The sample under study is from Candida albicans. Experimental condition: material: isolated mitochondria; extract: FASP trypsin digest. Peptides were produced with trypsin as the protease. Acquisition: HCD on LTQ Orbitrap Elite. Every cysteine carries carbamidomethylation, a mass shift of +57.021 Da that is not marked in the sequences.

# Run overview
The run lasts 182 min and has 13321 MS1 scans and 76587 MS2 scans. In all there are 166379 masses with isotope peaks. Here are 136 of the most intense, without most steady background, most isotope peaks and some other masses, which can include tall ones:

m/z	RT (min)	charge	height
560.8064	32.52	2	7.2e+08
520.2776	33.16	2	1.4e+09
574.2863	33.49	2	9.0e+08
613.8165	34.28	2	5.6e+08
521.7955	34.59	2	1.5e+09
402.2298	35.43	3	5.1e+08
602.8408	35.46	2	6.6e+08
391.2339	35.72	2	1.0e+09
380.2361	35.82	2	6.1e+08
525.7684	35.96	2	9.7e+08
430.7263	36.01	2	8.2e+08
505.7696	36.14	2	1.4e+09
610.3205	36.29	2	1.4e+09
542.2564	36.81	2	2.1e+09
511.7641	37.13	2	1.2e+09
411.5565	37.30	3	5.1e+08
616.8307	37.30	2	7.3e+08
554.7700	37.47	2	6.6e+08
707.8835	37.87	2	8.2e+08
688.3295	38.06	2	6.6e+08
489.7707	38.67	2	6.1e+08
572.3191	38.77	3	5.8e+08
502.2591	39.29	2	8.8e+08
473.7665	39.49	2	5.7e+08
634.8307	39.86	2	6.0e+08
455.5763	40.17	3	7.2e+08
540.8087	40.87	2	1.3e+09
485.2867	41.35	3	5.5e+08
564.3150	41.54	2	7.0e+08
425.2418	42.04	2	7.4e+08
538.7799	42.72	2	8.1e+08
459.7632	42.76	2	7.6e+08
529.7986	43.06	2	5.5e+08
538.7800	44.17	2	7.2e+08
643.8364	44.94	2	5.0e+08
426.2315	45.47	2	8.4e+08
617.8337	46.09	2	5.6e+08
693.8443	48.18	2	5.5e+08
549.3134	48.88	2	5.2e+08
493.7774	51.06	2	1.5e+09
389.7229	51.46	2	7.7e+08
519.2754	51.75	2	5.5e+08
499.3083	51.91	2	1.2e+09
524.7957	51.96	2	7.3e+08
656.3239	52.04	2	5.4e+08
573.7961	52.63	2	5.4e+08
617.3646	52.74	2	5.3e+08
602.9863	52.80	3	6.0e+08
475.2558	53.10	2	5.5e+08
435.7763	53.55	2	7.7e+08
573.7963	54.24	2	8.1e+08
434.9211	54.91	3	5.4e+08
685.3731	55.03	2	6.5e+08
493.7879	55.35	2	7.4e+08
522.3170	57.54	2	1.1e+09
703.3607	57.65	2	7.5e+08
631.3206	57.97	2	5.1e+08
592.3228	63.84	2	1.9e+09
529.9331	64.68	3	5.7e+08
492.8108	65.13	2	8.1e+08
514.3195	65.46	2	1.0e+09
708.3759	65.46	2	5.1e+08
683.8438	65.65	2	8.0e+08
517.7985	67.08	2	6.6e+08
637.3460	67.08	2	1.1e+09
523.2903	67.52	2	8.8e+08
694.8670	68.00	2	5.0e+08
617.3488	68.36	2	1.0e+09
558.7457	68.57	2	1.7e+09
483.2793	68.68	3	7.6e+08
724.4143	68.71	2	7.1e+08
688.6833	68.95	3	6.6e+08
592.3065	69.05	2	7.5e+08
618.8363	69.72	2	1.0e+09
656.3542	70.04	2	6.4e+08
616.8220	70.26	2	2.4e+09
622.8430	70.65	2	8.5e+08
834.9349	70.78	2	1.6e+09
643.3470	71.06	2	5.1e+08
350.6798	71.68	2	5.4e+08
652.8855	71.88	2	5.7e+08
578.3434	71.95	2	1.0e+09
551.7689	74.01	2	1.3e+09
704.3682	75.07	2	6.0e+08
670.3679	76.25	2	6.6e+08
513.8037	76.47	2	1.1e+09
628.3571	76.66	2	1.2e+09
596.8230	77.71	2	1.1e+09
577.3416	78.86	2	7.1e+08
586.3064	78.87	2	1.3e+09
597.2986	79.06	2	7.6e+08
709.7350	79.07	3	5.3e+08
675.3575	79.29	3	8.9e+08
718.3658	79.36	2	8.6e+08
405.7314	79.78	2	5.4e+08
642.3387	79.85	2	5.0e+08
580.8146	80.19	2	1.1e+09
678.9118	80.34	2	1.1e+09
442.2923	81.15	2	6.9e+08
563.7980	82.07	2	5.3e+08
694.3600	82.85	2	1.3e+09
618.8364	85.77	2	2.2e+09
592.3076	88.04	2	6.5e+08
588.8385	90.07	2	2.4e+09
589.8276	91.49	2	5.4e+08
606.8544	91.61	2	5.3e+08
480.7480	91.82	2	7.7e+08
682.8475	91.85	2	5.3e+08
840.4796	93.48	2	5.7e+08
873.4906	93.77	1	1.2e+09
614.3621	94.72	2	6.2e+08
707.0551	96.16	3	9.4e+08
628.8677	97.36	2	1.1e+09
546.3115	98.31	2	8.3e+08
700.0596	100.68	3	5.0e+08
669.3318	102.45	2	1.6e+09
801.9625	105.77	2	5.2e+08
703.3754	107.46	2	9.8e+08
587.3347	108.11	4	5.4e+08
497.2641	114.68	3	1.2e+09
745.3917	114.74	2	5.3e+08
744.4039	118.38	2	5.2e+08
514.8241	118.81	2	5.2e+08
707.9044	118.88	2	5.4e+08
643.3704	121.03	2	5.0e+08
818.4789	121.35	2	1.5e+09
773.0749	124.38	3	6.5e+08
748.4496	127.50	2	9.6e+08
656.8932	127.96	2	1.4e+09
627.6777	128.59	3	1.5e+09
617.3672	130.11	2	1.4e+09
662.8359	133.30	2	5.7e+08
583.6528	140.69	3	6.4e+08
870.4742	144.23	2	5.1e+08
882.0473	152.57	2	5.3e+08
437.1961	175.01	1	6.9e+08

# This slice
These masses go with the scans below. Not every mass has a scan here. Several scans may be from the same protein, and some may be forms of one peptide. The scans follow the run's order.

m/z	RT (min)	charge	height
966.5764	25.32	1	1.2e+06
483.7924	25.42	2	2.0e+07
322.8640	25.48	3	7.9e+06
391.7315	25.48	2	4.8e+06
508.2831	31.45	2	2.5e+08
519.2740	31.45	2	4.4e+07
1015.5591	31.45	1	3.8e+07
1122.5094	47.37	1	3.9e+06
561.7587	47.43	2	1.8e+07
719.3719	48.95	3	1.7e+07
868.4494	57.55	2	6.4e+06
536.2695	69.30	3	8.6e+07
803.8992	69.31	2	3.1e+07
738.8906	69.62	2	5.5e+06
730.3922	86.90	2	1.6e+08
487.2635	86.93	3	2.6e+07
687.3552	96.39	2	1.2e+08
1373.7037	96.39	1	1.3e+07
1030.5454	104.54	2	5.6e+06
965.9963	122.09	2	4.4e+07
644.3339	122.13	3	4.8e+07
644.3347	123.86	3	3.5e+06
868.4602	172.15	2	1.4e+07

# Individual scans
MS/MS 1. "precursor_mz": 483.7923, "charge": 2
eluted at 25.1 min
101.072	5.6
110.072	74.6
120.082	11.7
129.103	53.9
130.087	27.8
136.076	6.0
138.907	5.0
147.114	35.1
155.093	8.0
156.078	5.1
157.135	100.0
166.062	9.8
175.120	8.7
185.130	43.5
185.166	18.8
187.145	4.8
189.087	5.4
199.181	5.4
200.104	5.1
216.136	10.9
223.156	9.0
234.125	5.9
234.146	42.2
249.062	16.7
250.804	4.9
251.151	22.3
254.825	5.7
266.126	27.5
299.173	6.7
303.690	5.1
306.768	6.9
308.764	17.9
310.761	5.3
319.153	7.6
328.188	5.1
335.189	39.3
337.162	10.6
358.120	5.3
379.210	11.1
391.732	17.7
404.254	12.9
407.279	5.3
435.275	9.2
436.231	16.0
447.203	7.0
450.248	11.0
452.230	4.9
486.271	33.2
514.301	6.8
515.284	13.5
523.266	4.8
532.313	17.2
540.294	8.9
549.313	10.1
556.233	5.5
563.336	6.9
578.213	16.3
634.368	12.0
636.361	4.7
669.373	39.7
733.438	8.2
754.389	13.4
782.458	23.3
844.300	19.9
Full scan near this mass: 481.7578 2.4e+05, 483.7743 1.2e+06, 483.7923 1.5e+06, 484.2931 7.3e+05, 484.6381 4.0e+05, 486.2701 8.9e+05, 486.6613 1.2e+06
Annotation:
y1 147.114
y2 234.146
y4 404.254
y5 532.313
y6 669.373
y6++ 335.189
y7 782.458
y7++ 391.732
b2 185.130
b4 435.275
b5 563.336
b6 634.368
b7 733.438
y1-H2O 129.103
y1-NH3 130.087
y2-H2O 216.136
y5-H2O 514.301
y5-NH3 515.284
a2 157.135
a4 407.279
internal QA 200.104
internal IH-CO 223.156
internal IH 251.151
internal HQ 266.126
internal QAV 299.173
internal HQA 337.162
internal IHQ 379.210
internal HQAV 436.231
internal IHQA 450.248
imm Q 101.072
imm H 110.072
First choice: AIIHQAVSK
Match confidence: confident
From: MICOS complex subunit MIC60 (MIC60, Q5A044)

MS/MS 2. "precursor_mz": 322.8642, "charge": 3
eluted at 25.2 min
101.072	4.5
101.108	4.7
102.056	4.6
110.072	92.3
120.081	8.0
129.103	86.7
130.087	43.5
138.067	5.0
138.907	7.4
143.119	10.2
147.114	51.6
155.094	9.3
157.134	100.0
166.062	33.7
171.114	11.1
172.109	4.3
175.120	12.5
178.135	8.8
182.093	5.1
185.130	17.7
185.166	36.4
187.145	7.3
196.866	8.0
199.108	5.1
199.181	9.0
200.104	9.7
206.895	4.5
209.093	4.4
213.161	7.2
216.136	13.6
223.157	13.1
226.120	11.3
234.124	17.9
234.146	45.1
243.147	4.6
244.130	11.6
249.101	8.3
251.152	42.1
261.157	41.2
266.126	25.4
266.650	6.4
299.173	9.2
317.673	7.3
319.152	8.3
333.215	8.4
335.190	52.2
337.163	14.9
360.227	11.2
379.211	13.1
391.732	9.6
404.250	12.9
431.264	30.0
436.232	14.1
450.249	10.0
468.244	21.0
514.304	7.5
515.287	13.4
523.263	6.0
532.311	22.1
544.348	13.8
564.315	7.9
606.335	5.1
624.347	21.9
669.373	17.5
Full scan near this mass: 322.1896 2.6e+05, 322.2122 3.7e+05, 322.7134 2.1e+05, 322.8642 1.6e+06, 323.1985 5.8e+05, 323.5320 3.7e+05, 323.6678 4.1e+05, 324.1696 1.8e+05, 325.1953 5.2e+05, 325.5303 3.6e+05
Same neutral mass as scan 1, in a different charge state and at about the same time. The peaks in common include that scan's b2, y1, y2, y4, y5, y6, y6++ and y7++.
Annotation:
y1 147.114
y2 234.146
y3 333.215
y4 404.250
y5 532.311
y6 669.373
y6++ 335.190
y7++ 391.732
b2 185.130
y1-H2O 129.103
y1-NH3 130.087
y2-H2O 216.136
y5-H2O 514.304
y5-NH3 515.287
a2 157.134
internal AV-CO 143.119
internal AV 171.114
internal QA-CO 172.109
internal QA 200.104
internal IH-CO 223.157
internal IH 251.152
internal HQ 266.126
internal QAV 299.173
internal HQA 337.163
internal IHQ 379.211
internal HQAV 436.232
internal IHQA 450.249
imm Q 101.072
imm K 101.108
imm H 110.072
First choice: AIIHQAVSK
Match confidence: confident
From: MICOS complex subunit MIC60 (MIC60, Q5A044)

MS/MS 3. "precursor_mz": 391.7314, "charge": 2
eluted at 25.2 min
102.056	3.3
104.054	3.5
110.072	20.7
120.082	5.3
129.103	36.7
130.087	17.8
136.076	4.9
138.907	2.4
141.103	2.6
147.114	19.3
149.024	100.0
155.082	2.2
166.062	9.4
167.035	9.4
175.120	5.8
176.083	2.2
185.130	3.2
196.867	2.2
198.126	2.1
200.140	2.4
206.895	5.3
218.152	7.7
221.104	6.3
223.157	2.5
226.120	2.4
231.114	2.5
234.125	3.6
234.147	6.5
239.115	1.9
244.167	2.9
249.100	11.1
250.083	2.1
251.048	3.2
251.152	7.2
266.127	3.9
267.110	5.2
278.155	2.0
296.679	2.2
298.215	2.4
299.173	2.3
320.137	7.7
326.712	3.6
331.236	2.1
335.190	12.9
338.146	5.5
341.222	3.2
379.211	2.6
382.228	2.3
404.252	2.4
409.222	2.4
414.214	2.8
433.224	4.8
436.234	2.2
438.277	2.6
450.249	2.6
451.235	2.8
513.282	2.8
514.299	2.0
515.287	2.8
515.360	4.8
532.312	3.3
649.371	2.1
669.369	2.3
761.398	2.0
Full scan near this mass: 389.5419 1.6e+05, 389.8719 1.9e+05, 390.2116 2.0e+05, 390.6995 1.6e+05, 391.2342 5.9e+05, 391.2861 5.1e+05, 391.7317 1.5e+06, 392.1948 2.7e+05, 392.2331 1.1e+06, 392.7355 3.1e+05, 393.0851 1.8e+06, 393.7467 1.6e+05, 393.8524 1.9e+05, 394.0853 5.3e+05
Against scan 1, the neutral mass is about 184.12 Da lighter. The peaks in common include that scan's y1, y2, y4, y5, y6 and y6++. Shifted by that mass: scan 1's b4 to 251.152 (b2 here), b5 to 379.211 (b3 here), b6 to 450.249 (b4 here).
Annotation:
y1 147.114
y2 234.147
y4 404.252
y5 532.312
y6 669.369
y6++ 335.190
b2 251.152
b3 379.211
b4 450.249
y1-H2O 129.103
y1-NH3 130.087
y5-H2O 514.299
y5-NH3 515.287
b4-NH3 433.224
a2 223.157
internal QAV 299.173
internal HQAV 436.234
imm H 110.072
First choice: IHQAVSK
Match confidence: confident
From: MICOS complex subunit MIC60 (MIC60, Q5A044)

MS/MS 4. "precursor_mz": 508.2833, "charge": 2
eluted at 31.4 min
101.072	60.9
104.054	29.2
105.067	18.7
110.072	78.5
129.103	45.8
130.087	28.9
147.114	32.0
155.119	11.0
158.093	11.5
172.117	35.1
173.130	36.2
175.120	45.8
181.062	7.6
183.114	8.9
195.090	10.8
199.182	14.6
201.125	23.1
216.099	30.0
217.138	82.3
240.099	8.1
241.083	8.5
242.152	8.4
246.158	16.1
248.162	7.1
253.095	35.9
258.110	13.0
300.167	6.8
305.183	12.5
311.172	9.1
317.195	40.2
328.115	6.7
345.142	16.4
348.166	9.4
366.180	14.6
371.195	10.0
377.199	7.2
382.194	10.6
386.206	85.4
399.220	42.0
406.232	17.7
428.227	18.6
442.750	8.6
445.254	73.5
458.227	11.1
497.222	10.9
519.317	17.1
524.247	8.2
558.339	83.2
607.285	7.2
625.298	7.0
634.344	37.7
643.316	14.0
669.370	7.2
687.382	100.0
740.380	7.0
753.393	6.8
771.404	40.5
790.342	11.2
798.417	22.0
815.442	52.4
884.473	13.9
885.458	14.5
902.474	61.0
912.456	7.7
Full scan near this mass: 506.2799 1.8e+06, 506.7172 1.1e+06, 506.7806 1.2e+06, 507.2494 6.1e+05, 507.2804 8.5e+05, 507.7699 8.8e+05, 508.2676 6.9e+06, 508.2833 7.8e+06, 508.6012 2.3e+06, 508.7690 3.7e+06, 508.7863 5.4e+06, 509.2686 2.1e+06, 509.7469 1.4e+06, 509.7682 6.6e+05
Annotation:
y1 175.120
y2 246.158
y3 317.195
y4 445.254
y5 558.339
y6 687.382
y7 815.442
y8 902.474
b2 201.125
b4 458.227
y1-NH3 158.093
y3-NH3 300.167
y4-NH3 428.227
y6-H2O 669.370
y7-NH3 798.417
y7-H2O++ 399.220
b2-H2O 183.114
b3-H2O 311.172
a2 173.130
internal SQ 216.099
internal QE-H2O 240.099
internal IQ 242.152
internal QE 258.110
internal SQE 345.142
internal QEI 371.195
imm Q 101.072
First choice: LSQEIQAAR
Match confidence: confident
From: MICOS complex subunit MIC60 (MIC60, Q5A044)

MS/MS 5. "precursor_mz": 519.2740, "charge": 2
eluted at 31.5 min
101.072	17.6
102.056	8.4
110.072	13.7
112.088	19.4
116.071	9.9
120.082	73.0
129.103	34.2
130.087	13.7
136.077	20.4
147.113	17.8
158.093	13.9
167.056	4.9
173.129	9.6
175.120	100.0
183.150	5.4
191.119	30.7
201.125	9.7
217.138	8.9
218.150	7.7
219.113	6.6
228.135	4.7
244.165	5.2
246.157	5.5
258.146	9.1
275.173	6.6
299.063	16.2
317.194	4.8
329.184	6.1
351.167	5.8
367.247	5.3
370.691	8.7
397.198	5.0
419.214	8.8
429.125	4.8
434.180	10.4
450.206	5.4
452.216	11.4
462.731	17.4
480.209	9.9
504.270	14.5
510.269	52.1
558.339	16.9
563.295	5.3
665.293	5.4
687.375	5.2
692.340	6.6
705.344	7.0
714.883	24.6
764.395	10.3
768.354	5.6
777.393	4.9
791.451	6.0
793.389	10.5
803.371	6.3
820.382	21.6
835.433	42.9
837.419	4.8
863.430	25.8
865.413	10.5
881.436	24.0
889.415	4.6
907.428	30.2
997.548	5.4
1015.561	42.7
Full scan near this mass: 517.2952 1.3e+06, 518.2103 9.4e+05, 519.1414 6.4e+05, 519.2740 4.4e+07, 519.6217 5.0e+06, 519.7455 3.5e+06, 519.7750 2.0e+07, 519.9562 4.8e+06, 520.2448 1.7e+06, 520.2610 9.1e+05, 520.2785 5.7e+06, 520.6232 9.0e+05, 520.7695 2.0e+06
Compared with scan 4, the neutral mass is about 21.98 Da heavier. Recurring here: that scan's b2, y1, y2, y3 and y5. Shifted by that mass: that scan's b4 to 480.209, y7 to 837.419.
Annotation:
y1 175.120
y2 246.157
y3 317.194
y5 558.339
y7 837.419
y7++ 419.214
y8++ 462.731
b2 201.125
b3 329.184
b4 480.209
b8 863.430
y1-NH3 158.093
y6-NH3 692.340
y8-NH3 907.428
a2 173.129
a4 452.216
a8 835.433
precursor-H2O++ 510.269
imm Q 101.072
imm R-NH3 112.088
First choice: LSQEIQAAR, carrying a sodium ion in place of a proton (+21.982 Da) at an undetermined site
Match confidence: probable
From: MICOS complex subunit MIC60 (MIC60, Q5A044)

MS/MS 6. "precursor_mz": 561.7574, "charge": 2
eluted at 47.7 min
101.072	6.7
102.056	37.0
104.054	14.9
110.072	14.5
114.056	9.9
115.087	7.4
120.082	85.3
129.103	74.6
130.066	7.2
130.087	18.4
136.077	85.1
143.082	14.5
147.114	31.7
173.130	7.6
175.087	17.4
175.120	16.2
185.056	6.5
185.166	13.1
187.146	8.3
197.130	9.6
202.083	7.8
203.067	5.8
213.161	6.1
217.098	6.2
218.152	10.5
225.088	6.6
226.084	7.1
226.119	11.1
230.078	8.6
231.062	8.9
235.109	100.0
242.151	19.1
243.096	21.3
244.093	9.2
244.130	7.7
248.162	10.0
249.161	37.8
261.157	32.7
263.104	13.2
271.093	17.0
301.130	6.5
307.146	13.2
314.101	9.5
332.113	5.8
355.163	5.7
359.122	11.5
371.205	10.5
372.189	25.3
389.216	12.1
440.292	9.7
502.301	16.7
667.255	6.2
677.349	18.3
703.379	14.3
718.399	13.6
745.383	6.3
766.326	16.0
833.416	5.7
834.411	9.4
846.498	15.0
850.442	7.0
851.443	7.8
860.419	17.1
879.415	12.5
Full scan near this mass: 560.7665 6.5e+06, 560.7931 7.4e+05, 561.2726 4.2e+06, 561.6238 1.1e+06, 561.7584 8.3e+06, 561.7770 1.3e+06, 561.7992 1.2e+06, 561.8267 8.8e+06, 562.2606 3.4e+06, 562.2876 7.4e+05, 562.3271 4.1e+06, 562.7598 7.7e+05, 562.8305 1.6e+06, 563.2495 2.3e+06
Annotation:
y1 147.114
y2 261.157
y3 389.216
y4 502.301
y6 745.383
y7 860.419
b2 263.104
y1-H2O 129.103
y1-NH3 130.087
y2-NH3 244.130
y3-H2O 371.205
y3-NH3 372.189
a2 235.109
internal DNE 359.122
imm Q 101.072
imm E 102.056
imm F 120.082
First choice: DFDNELQNK
Match confidence: confident
From: MICOS complex subunit MIC60 (MIC60, Q5A044)
Probable second peptide in the scan: AAVIVDNMCK, 2+, precursor 560.78. Ions: b2 143.082, b3 242.151, y2 307.146, y5 667.255, y6 766.326, y7 879.415

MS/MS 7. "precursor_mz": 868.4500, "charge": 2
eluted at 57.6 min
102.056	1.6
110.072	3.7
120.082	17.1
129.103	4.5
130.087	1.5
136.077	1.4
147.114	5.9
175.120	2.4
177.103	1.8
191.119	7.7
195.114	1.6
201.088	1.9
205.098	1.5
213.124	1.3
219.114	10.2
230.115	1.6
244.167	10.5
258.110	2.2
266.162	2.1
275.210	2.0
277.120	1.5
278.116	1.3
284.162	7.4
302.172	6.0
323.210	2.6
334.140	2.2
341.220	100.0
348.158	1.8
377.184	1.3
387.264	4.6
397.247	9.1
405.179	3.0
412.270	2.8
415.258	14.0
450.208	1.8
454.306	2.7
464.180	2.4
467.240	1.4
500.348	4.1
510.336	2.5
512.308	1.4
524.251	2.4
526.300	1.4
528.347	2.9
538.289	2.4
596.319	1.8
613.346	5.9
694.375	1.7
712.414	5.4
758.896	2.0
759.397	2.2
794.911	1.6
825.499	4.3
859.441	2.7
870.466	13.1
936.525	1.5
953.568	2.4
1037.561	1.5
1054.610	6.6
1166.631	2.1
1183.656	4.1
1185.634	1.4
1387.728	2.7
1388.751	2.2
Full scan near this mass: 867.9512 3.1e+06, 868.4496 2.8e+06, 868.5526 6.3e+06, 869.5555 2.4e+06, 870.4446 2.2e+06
Annotation:
y1 147.114
y2 275.210
y3 412.270
y5 613.346
y6 712.414
y7 825.499
y8 953.568
y9 1054.610
y10 1183.656
y12++ 694.375
y13++ 758.896
b2 219.114
b3 348.158
b4 405.179
y1-H2O 129.103
y1-NH3 130.087
y5-NH3 596.319
y8-NH3 936.525
y10-NH3 1166.631
a2 191.119
a4 377.184
precursor-NH3++ 859.441
internal AEG 258.110
internal EGF 334.140
internal QIV 341.220
internal SNHK 467.240
imm E 102.056
imm H 110.072
imm F 120.082
y13++ isotope 759.397
First choice: FAEGFETQIVSNHKK as its M+1 isotope
Match confidence: confident
From: MICOS complex subunit MIC60 (MIC60, Q5A044)

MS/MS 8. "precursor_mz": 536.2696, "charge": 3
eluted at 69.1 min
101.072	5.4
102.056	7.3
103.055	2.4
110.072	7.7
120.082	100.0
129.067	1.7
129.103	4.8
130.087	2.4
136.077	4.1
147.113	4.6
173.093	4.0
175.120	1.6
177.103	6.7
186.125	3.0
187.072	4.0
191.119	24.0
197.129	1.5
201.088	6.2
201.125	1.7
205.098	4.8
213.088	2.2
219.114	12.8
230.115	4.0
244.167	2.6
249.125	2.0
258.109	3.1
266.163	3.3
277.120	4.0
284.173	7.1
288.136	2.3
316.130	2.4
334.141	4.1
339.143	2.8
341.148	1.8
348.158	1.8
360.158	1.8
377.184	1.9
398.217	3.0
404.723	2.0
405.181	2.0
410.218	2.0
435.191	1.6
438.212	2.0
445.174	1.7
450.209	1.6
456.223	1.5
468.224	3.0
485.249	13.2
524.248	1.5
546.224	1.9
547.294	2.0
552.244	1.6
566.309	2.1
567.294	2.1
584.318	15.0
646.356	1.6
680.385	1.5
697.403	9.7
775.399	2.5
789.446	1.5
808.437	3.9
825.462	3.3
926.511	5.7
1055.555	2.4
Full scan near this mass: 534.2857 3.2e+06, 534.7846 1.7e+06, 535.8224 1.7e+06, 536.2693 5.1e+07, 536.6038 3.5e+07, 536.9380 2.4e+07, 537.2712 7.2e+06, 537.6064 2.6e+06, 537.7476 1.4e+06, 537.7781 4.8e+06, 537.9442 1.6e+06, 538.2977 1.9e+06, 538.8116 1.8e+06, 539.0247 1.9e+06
Annotation:
y1 147.113
y2 284.173
y3 398.217
y4 485.249
y5 584.318
y6 697.403
y7 825.462
y8 926.511
y9 1055.555
b2 219.114
b3 348.158
b4 405.181
b5 552.244
y1-H2O 129.103
y1-NH3 130.087
y2-H2O 266.163
y4-NH3 468.224
y5-H2O 566.309
y5-NH3 567.294
y7-NH3 808.437
y7-NH3++ 404.723
a2 191.119
a4 377.184
internal AE-CO 173.093
internal GF-CO 177.103
internal EG 187.072
internal AE 201.088
internal GF 205.098
internal TQ 230.115
internal FE-CO 249.125
internal AEG 258.109
internal FE 277.120
internal EGF-H2O 316.130
internal EGF 334.141
internal SNH 339.143
internal GFET 435.191
internal VSNH 438.212
imm Q 101.072
imm E 102.056
imm H 110.072
imm F 120.082
First choice: FAEGFETQIVSNHK
Match confidence: confident
From: MICOS complex subunit MIC60 (MIC60, Q5A044)

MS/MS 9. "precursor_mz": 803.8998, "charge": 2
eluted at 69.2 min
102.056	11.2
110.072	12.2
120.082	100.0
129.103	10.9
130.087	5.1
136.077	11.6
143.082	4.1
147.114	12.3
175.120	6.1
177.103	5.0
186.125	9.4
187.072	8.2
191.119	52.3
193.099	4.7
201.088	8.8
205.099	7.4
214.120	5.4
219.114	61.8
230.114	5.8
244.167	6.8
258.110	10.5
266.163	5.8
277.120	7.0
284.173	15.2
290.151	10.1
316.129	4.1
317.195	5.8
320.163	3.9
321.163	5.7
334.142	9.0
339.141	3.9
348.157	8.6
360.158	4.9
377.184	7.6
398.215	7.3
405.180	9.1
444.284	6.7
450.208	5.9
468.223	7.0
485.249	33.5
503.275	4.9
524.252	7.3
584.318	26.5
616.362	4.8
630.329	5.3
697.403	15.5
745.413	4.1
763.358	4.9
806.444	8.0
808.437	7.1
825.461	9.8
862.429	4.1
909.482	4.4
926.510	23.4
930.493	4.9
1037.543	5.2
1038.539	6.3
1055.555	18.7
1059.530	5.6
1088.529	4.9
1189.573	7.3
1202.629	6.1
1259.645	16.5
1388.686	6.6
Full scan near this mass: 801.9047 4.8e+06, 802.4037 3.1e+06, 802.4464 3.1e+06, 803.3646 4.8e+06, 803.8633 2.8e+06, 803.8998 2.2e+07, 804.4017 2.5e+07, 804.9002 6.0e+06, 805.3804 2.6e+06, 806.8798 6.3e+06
Same neutral mass as scan 8, in a different charge state and at about the same time. Recurring here: scan 8's y2, y3, y4, y5, y6, y7, y8 and y9.
Annotation:
y1 147.114
y2 284.173
y3 398.215
y4 485.249
y5 584.318
y6 697.403
y7 825.461
y8 926.510
y9 1055.555
y10 1202.629
y11 1259.645
y11++ 630.329
y12 1388.686
b2 219.114
b3 348.157
b4 405.180
y1-H2O 129.103
y1-NH3 130.087
y2-H2O 266.163
y4-NH3 468.223
y7-NH3 808.437
y8-NH3 909.482
y9-H2O 1037.543
a2 191.119
a3 320.163
a4 377.184
internal GF-CO 177.103
internal EG 187.072
internal AE 201.088
internal GF 205.099
internal TQ 230.114
internal AEG 258.110
internal FE 277.120
internal EGF-H2O 316.129
internal EGF 334.142
internal SNH 339.141
imm E 102.056
imm H 110.072
imm F 120.082
y9-H2O isotope 1038.539
First choice: FAEGFETQIVSNHK
Match confidence: confident
From: MICOS complex subunit MIC60 (MIC60, Q5A044)
Probable second peptide in the scan: STNDEENAELWAAR, 2+, precursor 803.37. Ions: y1 175.120, y3 317.195, y4 503.275, y5 616.362, y9 1059.530

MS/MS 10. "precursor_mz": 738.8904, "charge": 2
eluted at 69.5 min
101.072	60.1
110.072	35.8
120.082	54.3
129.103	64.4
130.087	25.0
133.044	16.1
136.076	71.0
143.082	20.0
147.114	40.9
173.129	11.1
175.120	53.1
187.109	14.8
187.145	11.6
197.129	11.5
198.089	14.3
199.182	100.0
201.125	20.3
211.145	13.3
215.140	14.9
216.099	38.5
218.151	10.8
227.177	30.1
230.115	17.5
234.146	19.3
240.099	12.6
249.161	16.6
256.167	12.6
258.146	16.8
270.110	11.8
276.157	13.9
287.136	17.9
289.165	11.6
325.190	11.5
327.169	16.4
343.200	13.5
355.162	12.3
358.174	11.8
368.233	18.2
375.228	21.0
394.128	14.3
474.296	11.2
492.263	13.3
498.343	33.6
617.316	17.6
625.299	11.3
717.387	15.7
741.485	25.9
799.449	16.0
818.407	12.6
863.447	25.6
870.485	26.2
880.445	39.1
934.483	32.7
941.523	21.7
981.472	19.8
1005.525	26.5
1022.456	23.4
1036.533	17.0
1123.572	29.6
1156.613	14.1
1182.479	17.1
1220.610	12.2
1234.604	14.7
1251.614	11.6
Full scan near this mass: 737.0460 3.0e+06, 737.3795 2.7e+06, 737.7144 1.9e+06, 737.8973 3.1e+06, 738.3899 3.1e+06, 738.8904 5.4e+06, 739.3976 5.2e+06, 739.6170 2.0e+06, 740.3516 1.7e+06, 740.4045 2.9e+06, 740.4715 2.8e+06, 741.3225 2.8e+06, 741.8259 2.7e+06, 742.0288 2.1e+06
Annotation:
y1 175.120
y4 492.263
y8 863.447
y9 934.483
y10 1005.525
y12 1220.610
b2 143.082
b3 256.167
b4 343.200
y8-CH4SO 799.449
y9-CH4SO 870.485
y10-CH4SO 941.523
y12-CH4SO 1156.613
b4-H2O 325.190
imm Q 101.072
First choice: AAISQAASNAVAM(+15.99)VR as its M+1 isotope
Match confidence: probable
From: MICOS complex subunit MIC60 (MIC60, Q5A044)

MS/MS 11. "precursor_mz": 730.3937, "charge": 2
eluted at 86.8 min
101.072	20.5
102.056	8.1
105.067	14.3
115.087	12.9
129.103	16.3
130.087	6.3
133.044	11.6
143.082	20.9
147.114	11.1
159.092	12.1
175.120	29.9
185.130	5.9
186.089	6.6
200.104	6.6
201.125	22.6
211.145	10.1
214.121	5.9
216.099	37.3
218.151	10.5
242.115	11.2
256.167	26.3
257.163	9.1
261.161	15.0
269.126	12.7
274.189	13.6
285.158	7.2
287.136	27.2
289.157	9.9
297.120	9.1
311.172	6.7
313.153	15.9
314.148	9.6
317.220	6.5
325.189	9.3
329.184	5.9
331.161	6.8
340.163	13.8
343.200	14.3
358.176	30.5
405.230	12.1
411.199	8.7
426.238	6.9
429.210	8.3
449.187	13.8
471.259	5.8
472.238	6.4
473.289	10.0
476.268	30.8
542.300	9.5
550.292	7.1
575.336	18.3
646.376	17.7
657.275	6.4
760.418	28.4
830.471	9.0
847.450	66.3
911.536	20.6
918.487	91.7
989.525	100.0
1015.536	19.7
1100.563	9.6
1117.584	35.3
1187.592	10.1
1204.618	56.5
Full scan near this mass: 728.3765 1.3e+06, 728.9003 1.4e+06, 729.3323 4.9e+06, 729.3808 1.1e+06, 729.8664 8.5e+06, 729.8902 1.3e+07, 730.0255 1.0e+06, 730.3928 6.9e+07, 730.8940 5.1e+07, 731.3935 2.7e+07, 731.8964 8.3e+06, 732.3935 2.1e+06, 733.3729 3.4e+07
Annotation:
y1 175.120
y2 274.189
y3 405.230
y4 476.268
y5 575.336
y6 646.376
y7 760.418
y8 847.450
y9 918.487
y10 989.525
y11 1117.584
y12 1204.618
b2 143.082
b3 256.167
b4 343.200
b5 471.259
b6 542.300
y2-NH3 257.163
y11-NH3 1100.563
y11-H2O++ 550.292
y12-NH3 1187.592
b4-H2O 325.189
a2 115.087
internal AI 185.130
internal NA 186.089
internal QA 200.104
internal IS 201.125
internal SQ 216.099
internal SQA-H2O 269.126
internal NAV 285.158
internal SQA 287.136
internal ISQ-H2O 311.172
internal ISQ 329.184
internal SQAA 358.176
imm Q 101.072
First choice: AAISQAASNAVAMVR
Match confidence: confident
From: MICOS complex subunit MIC60 (MIC60, Q5A044)

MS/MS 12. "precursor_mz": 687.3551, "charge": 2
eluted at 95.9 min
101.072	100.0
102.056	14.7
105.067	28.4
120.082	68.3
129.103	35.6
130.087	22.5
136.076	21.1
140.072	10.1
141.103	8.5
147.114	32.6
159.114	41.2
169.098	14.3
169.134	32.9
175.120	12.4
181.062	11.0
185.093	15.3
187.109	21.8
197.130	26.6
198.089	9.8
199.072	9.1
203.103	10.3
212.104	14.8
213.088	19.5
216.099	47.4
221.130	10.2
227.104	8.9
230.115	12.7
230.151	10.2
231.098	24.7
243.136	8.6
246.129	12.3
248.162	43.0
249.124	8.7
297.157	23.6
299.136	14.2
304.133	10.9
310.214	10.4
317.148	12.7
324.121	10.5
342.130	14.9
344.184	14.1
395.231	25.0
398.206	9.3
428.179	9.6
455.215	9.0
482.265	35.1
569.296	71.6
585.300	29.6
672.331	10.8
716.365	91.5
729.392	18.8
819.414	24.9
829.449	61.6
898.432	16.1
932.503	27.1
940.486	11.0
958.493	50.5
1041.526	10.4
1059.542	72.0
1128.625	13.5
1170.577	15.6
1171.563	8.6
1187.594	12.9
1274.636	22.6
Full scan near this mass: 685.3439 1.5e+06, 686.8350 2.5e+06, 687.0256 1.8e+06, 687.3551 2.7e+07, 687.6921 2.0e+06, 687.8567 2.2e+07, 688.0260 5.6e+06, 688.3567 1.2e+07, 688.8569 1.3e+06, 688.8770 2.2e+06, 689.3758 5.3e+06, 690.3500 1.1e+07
Annotation:
y1 147.114
y2 248.162
y3 395.231
y4 482.265
y5 569.296
y6 716.365
y7 829.449
y8 958.493
y9 1059.542
y10 1187.594
y11 1274.636
b2 187.109
y1-H2O 129.103
y1-NH3 130.087
y2-H2O 230.151
y8-H2O 940.486
y9-H2O 1041.526
y10-NH3 1170.577
y10-H2O++ 585.300
b2-H2O 169.098
b3-H2O 297.157
b4-H2O 398.206
a2 159.114
internal SQ-H2O 198.089
internal TE-CO 203.103
internal QT-H2O 212.104
internal TE-H2O 213.088
internal SQ 216.099
internal FT-CO 221.130
internal QT 230.115
internal TE 231.098
internal EL 243.136
internal FT 249.124
internal SQT-H2O 299.136
internal SQT 317.148
internal TEL 344.184
imm Q 101.072
imm E 102.056
imm F 120.082
First choice: VSQTELFSSFTK
Match confidence: confident
From: MICOS complex subunit MIC60 (MIC60, Q5A044)

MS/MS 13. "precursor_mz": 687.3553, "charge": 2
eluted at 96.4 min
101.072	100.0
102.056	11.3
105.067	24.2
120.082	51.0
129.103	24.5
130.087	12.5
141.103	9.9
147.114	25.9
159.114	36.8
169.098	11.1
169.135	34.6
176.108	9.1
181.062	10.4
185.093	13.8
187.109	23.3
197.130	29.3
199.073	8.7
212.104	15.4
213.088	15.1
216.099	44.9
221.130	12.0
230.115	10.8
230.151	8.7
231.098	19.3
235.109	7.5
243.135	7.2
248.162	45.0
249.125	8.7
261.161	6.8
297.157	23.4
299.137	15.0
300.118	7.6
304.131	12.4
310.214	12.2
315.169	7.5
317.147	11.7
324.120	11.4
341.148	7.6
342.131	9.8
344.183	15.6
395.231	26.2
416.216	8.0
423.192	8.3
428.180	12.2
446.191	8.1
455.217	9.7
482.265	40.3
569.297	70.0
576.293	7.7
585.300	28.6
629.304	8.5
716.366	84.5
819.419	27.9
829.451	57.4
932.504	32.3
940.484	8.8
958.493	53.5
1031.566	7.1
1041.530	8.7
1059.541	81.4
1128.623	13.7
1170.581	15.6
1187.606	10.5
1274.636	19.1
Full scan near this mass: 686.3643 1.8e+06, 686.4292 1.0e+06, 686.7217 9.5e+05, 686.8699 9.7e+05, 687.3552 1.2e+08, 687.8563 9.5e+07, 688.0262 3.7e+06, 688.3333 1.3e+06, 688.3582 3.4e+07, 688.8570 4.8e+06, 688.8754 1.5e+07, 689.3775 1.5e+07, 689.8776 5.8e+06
Same precursor as scan 12. Shared peaks include scan 12's y4, y5, y6, y7, y8, y9, y10 and y11.
Annotation:
y1 147.114
y2 248.162
y3 395.231
y4 482.265
y5 569.297
y6 716.366
y7 829.451
y8 958.493
y9 1059.541
y10 1187.606
y11 1274.636
b2 187.109
b3 315.169
b4 416.216
y1-H2O 129.103
y1-NH3 130.087
y2-H2O 230.151
y8-H2O 940.484
y9-H2O 1041.530
y10-NH3 1170.581
y10-H2O++ 585.300
y11-NH3++ 629.304
b2-H2O 169.098
b3-H2O 297.157
a2 159.114
internal QT-H2O 212.104
internal TE-H2O 213.088
internal SQ 216.099
internal FT-CO 221.130
internal QT 230.115
internal TE 231.098
internal FS 235.109
internal EL 243.135
internal FT 249.125
internal LF 261.161
internal SQT-H2O 299.137
internal SQT 317.147
internal TEL 344.183
internal SSFT 423.192
internal SQTE 446.191
imm Q 101.072
imm E 102.056
imm F 120.082
First choice: VSQTELFSSFTK
Match confidence: confident
From: MICOS complex subunit MIC60 (MIC60, Q5A044)

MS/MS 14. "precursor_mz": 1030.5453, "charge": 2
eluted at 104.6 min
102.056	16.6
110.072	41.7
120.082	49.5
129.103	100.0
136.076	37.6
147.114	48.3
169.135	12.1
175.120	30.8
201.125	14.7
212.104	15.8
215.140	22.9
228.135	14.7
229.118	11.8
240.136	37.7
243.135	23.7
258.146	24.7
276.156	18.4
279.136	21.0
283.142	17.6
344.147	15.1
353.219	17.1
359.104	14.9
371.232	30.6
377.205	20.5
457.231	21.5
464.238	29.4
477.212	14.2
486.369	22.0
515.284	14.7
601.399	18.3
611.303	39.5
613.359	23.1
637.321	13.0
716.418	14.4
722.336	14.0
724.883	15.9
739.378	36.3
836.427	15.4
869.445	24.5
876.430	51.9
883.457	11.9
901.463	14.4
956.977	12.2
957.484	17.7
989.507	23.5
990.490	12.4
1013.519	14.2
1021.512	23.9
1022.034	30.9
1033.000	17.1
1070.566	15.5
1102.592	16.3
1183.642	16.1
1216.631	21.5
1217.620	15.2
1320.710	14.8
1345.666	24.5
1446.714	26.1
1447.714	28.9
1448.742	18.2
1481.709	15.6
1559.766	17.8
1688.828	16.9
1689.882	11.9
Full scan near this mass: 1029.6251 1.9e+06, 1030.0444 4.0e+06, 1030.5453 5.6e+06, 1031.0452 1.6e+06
Annotation:
y1 147.114
y2 276.156
y3 377.205
y4 464.238
y5 611.303
y7 876.430
y8 989.507
y9 1102.592
y10 1216.631
y11 1345.666
y12 1446.714
y14 1688.828
y15++ 901.463
b2 258.146
b3 371.232
b5 613.359
b8 957.484
b9 1070.566
b10 1183.642
b11 1320.710
b12++ 724.883
b16++ 956.977
y1-H2O 129.103
y6-NH3 722.336
y14-NH3++ 836.427
b2-H2O 240.136
b3-H2O 353.219
b15-H2O++ 883.457
precursor-NH3++ 1021.512
internal LT 215.140
internal NL 228.135
internal EL 243.135
imm E 102.056
imm H 110.072
imm F 120.082
y12 isotope 1447.714
First choice: KELELTENLLHQFSTEK as its M+1 isotope
Match confidence: confident
From: MICOS complex subunit MIC60 (MIC60, Q5A044)

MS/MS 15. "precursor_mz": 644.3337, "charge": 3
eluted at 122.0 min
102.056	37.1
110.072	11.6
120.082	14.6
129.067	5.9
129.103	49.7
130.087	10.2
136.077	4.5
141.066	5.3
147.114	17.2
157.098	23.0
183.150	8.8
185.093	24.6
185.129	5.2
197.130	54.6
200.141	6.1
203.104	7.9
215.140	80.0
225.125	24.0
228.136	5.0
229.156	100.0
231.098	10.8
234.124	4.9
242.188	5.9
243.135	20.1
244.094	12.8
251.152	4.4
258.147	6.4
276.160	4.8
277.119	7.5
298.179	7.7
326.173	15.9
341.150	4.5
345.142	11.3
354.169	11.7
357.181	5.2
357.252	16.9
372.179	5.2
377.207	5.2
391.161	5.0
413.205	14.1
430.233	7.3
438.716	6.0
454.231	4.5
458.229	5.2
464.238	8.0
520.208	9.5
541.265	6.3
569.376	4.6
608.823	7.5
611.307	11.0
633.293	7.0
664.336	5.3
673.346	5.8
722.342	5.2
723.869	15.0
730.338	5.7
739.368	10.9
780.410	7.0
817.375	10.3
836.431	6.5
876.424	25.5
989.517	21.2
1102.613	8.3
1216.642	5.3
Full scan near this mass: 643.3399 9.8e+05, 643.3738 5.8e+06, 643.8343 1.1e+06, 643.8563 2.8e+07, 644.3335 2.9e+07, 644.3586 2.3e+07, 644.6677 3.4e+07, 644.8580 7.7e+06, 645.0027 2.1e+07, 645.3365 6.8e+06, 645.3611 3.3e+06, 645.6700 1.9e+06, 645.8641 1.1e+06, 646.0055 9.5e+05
Annotation:
y1 147.114
y2 276.160
y3 377.207
y4 464.238
y5 611.307
y6 739.368
y7 876.424
y7++ 438.716
y8 989.517
y10 1216.642
y10++ 608.823
y11++ 673.346
y12++ 723.869
y13++ 780.410
b2 243.135
b3 372.179
y1-H2O 129.103
y1-NH3 130.087
y2-H2O 258.147
y6-NH3 722.342
y11-H2O++ 664.336
b2-H2O 225.125
b3-H2O 354.169
a1 102.056
a2 215.140
internal NL-CO 200.141
internal TE-CO 203.104
internal NL 228.136
internal TE 231.098
internal EN 244.094
internal LH 251.152
internal TEN 345.142
internal ENL 357.181
internal LTEN 458.229
imm H 110.072
imm F 120.082
First choice: ELELTENLLHQFSTEK
Match confidence: possible
Runners-up: EIELTENLLHQFSTEK - possible
The sequence fits with Ile and with Leu.
From: MICOS complex subunit MIC60 (MIC60, Q5A044)

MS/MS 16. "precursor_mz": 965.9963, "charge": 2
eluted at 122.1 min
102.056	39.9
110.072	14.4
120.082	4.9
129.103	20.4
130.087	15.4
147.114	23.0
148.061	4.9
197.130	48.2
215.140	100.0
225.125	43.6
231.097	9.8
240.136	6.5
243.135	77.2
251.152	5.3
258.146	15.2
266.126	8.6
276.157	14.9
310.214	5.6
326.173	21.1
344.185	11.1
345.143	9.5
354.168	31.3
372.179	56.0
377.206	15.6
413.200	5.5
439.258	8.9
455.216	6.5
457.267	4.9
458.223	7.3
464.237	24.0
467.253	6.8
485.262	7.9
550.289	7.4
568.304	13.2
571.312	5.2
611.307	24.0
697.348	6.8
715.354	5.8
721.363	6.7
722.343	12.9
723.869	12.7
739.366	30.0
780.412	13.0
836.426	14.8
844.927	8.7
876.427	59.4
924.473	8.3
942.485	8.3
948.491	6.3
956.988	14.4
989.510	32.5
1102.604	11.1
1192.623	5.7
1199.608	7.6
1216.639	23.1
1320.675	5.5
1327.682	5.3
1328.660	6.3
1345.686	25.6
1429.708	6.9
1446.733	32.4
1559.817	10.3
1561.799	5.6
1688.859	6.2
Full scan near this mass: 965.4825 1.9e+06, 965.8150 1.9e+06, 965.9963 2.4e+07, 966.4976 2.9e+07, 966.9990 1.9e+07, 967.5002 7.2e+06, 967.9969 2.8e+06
Annotation:
y1 147.114
y2 276.157
y3 377.206
y4 464.237
y5 611.307
y6 739.366
y7 876.427
y8 989.510
y9 1102.604
y10 1216.639
y11 1345.686
y12 1446.733
y12++ 723.869
y13 1559.817
y13++ 780.412
y14 1688.859
y14++ 844.927
b2 243.135
b3 372.179
b4 485.262
b6 715.354
b8 942.485
b10 1192.623
b11 1320.675
y1-H2O 129.103
y1-NH3 130.087
y2-H2O 258.146
y6-NH3 722.343
y10-NH3 1199.608
y11-H2O 1327.682
y11-NH3 1328.660
y12-NH3 1429.708
y14-NH3++ 836.426
b2-H2O 225.125
b3-H2O 354.168
b4-H2O 467.253
b5-H2O 568.304
b6-H2O 697.348
b8-H2O 924.473
a1 102.056
a2 215.140
a3 344.185
a4 457.267
precursor-H2O++ 956.988
internal TE 231.097
internal LH 251.152
internal HQ 266.126
internal TEN 345.143
internal LTEN 458.223
imm H 110.072
imm F 120.082
First choice: ELELTENLLHQFSTEK
Match confidence: possible
Runners-up: EIELTENLLHQFSTEK - possible
The sequence fits with Ile and with Leu.
From: MICOS complex subunit MIC60 (MIC60, Q5A044)

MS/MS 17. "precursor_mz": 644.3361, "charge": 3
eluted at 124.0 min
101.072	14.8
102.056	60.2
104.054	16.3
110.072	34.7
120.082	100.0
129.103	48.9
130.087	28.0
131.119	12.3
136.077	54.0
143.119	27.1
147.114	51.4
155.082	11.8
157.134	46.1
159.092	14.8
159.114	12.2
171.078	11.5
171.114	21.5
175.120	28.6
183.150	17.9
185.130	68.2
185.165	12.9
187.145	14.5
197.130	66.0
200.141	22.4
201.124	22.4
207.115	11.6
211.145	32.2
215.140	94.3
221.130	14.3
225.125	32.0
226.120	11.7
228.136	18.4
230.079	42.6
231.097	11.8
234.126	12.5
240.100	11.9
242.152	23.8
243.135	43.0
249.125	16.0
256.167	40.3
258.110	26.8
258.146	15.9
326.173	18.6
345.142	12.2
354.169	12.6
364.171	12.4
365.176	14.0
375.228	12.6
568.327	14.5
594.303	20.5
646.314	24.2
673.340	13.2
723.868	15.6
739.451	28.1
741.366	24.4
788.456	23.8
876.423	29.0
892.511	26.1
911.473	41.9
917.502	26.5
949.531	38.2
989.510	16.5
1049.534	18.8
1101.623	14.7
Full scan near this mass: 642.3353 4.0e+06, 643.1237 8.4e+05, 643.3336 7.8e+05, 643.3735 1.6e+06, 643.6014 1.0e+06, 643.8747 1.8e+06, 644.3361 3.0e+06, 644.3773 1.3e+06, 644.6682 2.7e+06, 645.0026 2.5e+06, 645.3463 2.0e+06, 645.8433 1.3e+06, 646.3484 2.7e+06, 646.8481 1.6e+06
Annotation:
y1 147.114
y7 876.423
y8 989.510
y11++ 673.340
y12++ 723.868
b2 243.135
y1-H2O 129.103
y1-NH3 130.087
y2-H2O 258.146
b2-H2O 225.125
b3-H2O 354.169
a1 102.056
a2 215.140
internal TEN 345.142
imm Q 101.072
imm H 110.072
imm F 120.082
First choice: ELELTENLLHQFSTEK
Match confidence: possible
Runners-up: EIELTENLLHQFSTEK - possible
The sequence fits with Ile and with Leu.
From: MICOS complex subunit MIC60 (MIC60, Q5A044)
Probable second peptide in the scan: IAALESAGVVVEK, 2+, precursor 643.38. Ions: b2 185.130, b3 256.167, y3 375.228, y8 788.456, y9 917.502, y11 1101.623

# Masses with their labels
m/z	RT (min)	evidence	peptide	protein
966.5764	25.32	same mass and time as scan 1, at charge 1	AIIHQAVSK	MIC60
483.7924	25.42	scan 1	AIIHQAVSK	MIC60
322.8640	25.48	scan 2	AIIHQAVSK	MIC60
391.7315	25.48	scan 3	IHQAVSK	MIC60
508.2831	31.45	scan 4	LSQEIQAAR	MIC60
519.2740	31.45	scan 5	LSQEIQAAR with a sodium ion in place of a proton (+21.982 Da) (unlocalised)	MIC60
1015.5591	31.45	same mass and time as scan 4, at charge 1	LSQEIQAAR	MIC60
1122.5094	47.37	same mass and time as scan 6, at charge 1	DFDNELQNK	MIC60
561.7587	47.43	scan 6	DFDNELQNK	MIC60
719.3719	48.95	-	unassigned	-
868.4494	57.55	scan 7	FAEGFETQIVSNHKK as its M+1 isotope	MIC60
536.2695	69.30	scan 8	FAEGFETQIVSNHK	MIC60
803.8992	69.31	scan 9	FAEGFETQIVSNHK	MIC60
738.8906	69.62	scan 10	AAISQAASNAVAM(+15.99)VR as its M+1 isotope	MIC60
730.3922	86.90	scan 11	AAISQAASNAVAMVR	MIC60
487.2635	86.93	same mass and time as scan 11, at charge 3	AAISQAASNAVAMVR	MIC60
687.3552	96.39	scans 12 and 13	VSQTELFSSFTK	MIC60
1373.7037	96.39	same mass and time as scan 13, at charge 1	VSQTELFSSFTK	MIC60
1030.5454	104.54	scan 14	KELELTENLLHQFSTEK as its M+1 isotope	MIC60
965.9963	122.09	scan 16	ELELTENLLHQFSTEK (I or L uncertain)	MIC60
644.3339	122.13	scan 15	ELELTENLLHQFSTEK (I or L uncertain)	MIC60
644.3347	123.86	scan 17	ELELTENLLHQFSTEK (I or L uncertain)	MIC60
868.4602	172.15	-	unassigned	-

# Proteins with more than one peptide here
- Scans 1, 2, 3, 4, 5, 6, 7, 8, 9, 10, 11, 12, 13, 14, 15, 16 and 17: 10 peptides of MICOS complex subunit MIC60 (MIC60, Q5A044). These scans cover residues 263-271, 274-302, 313-336 and 375-398 of its 567 residues.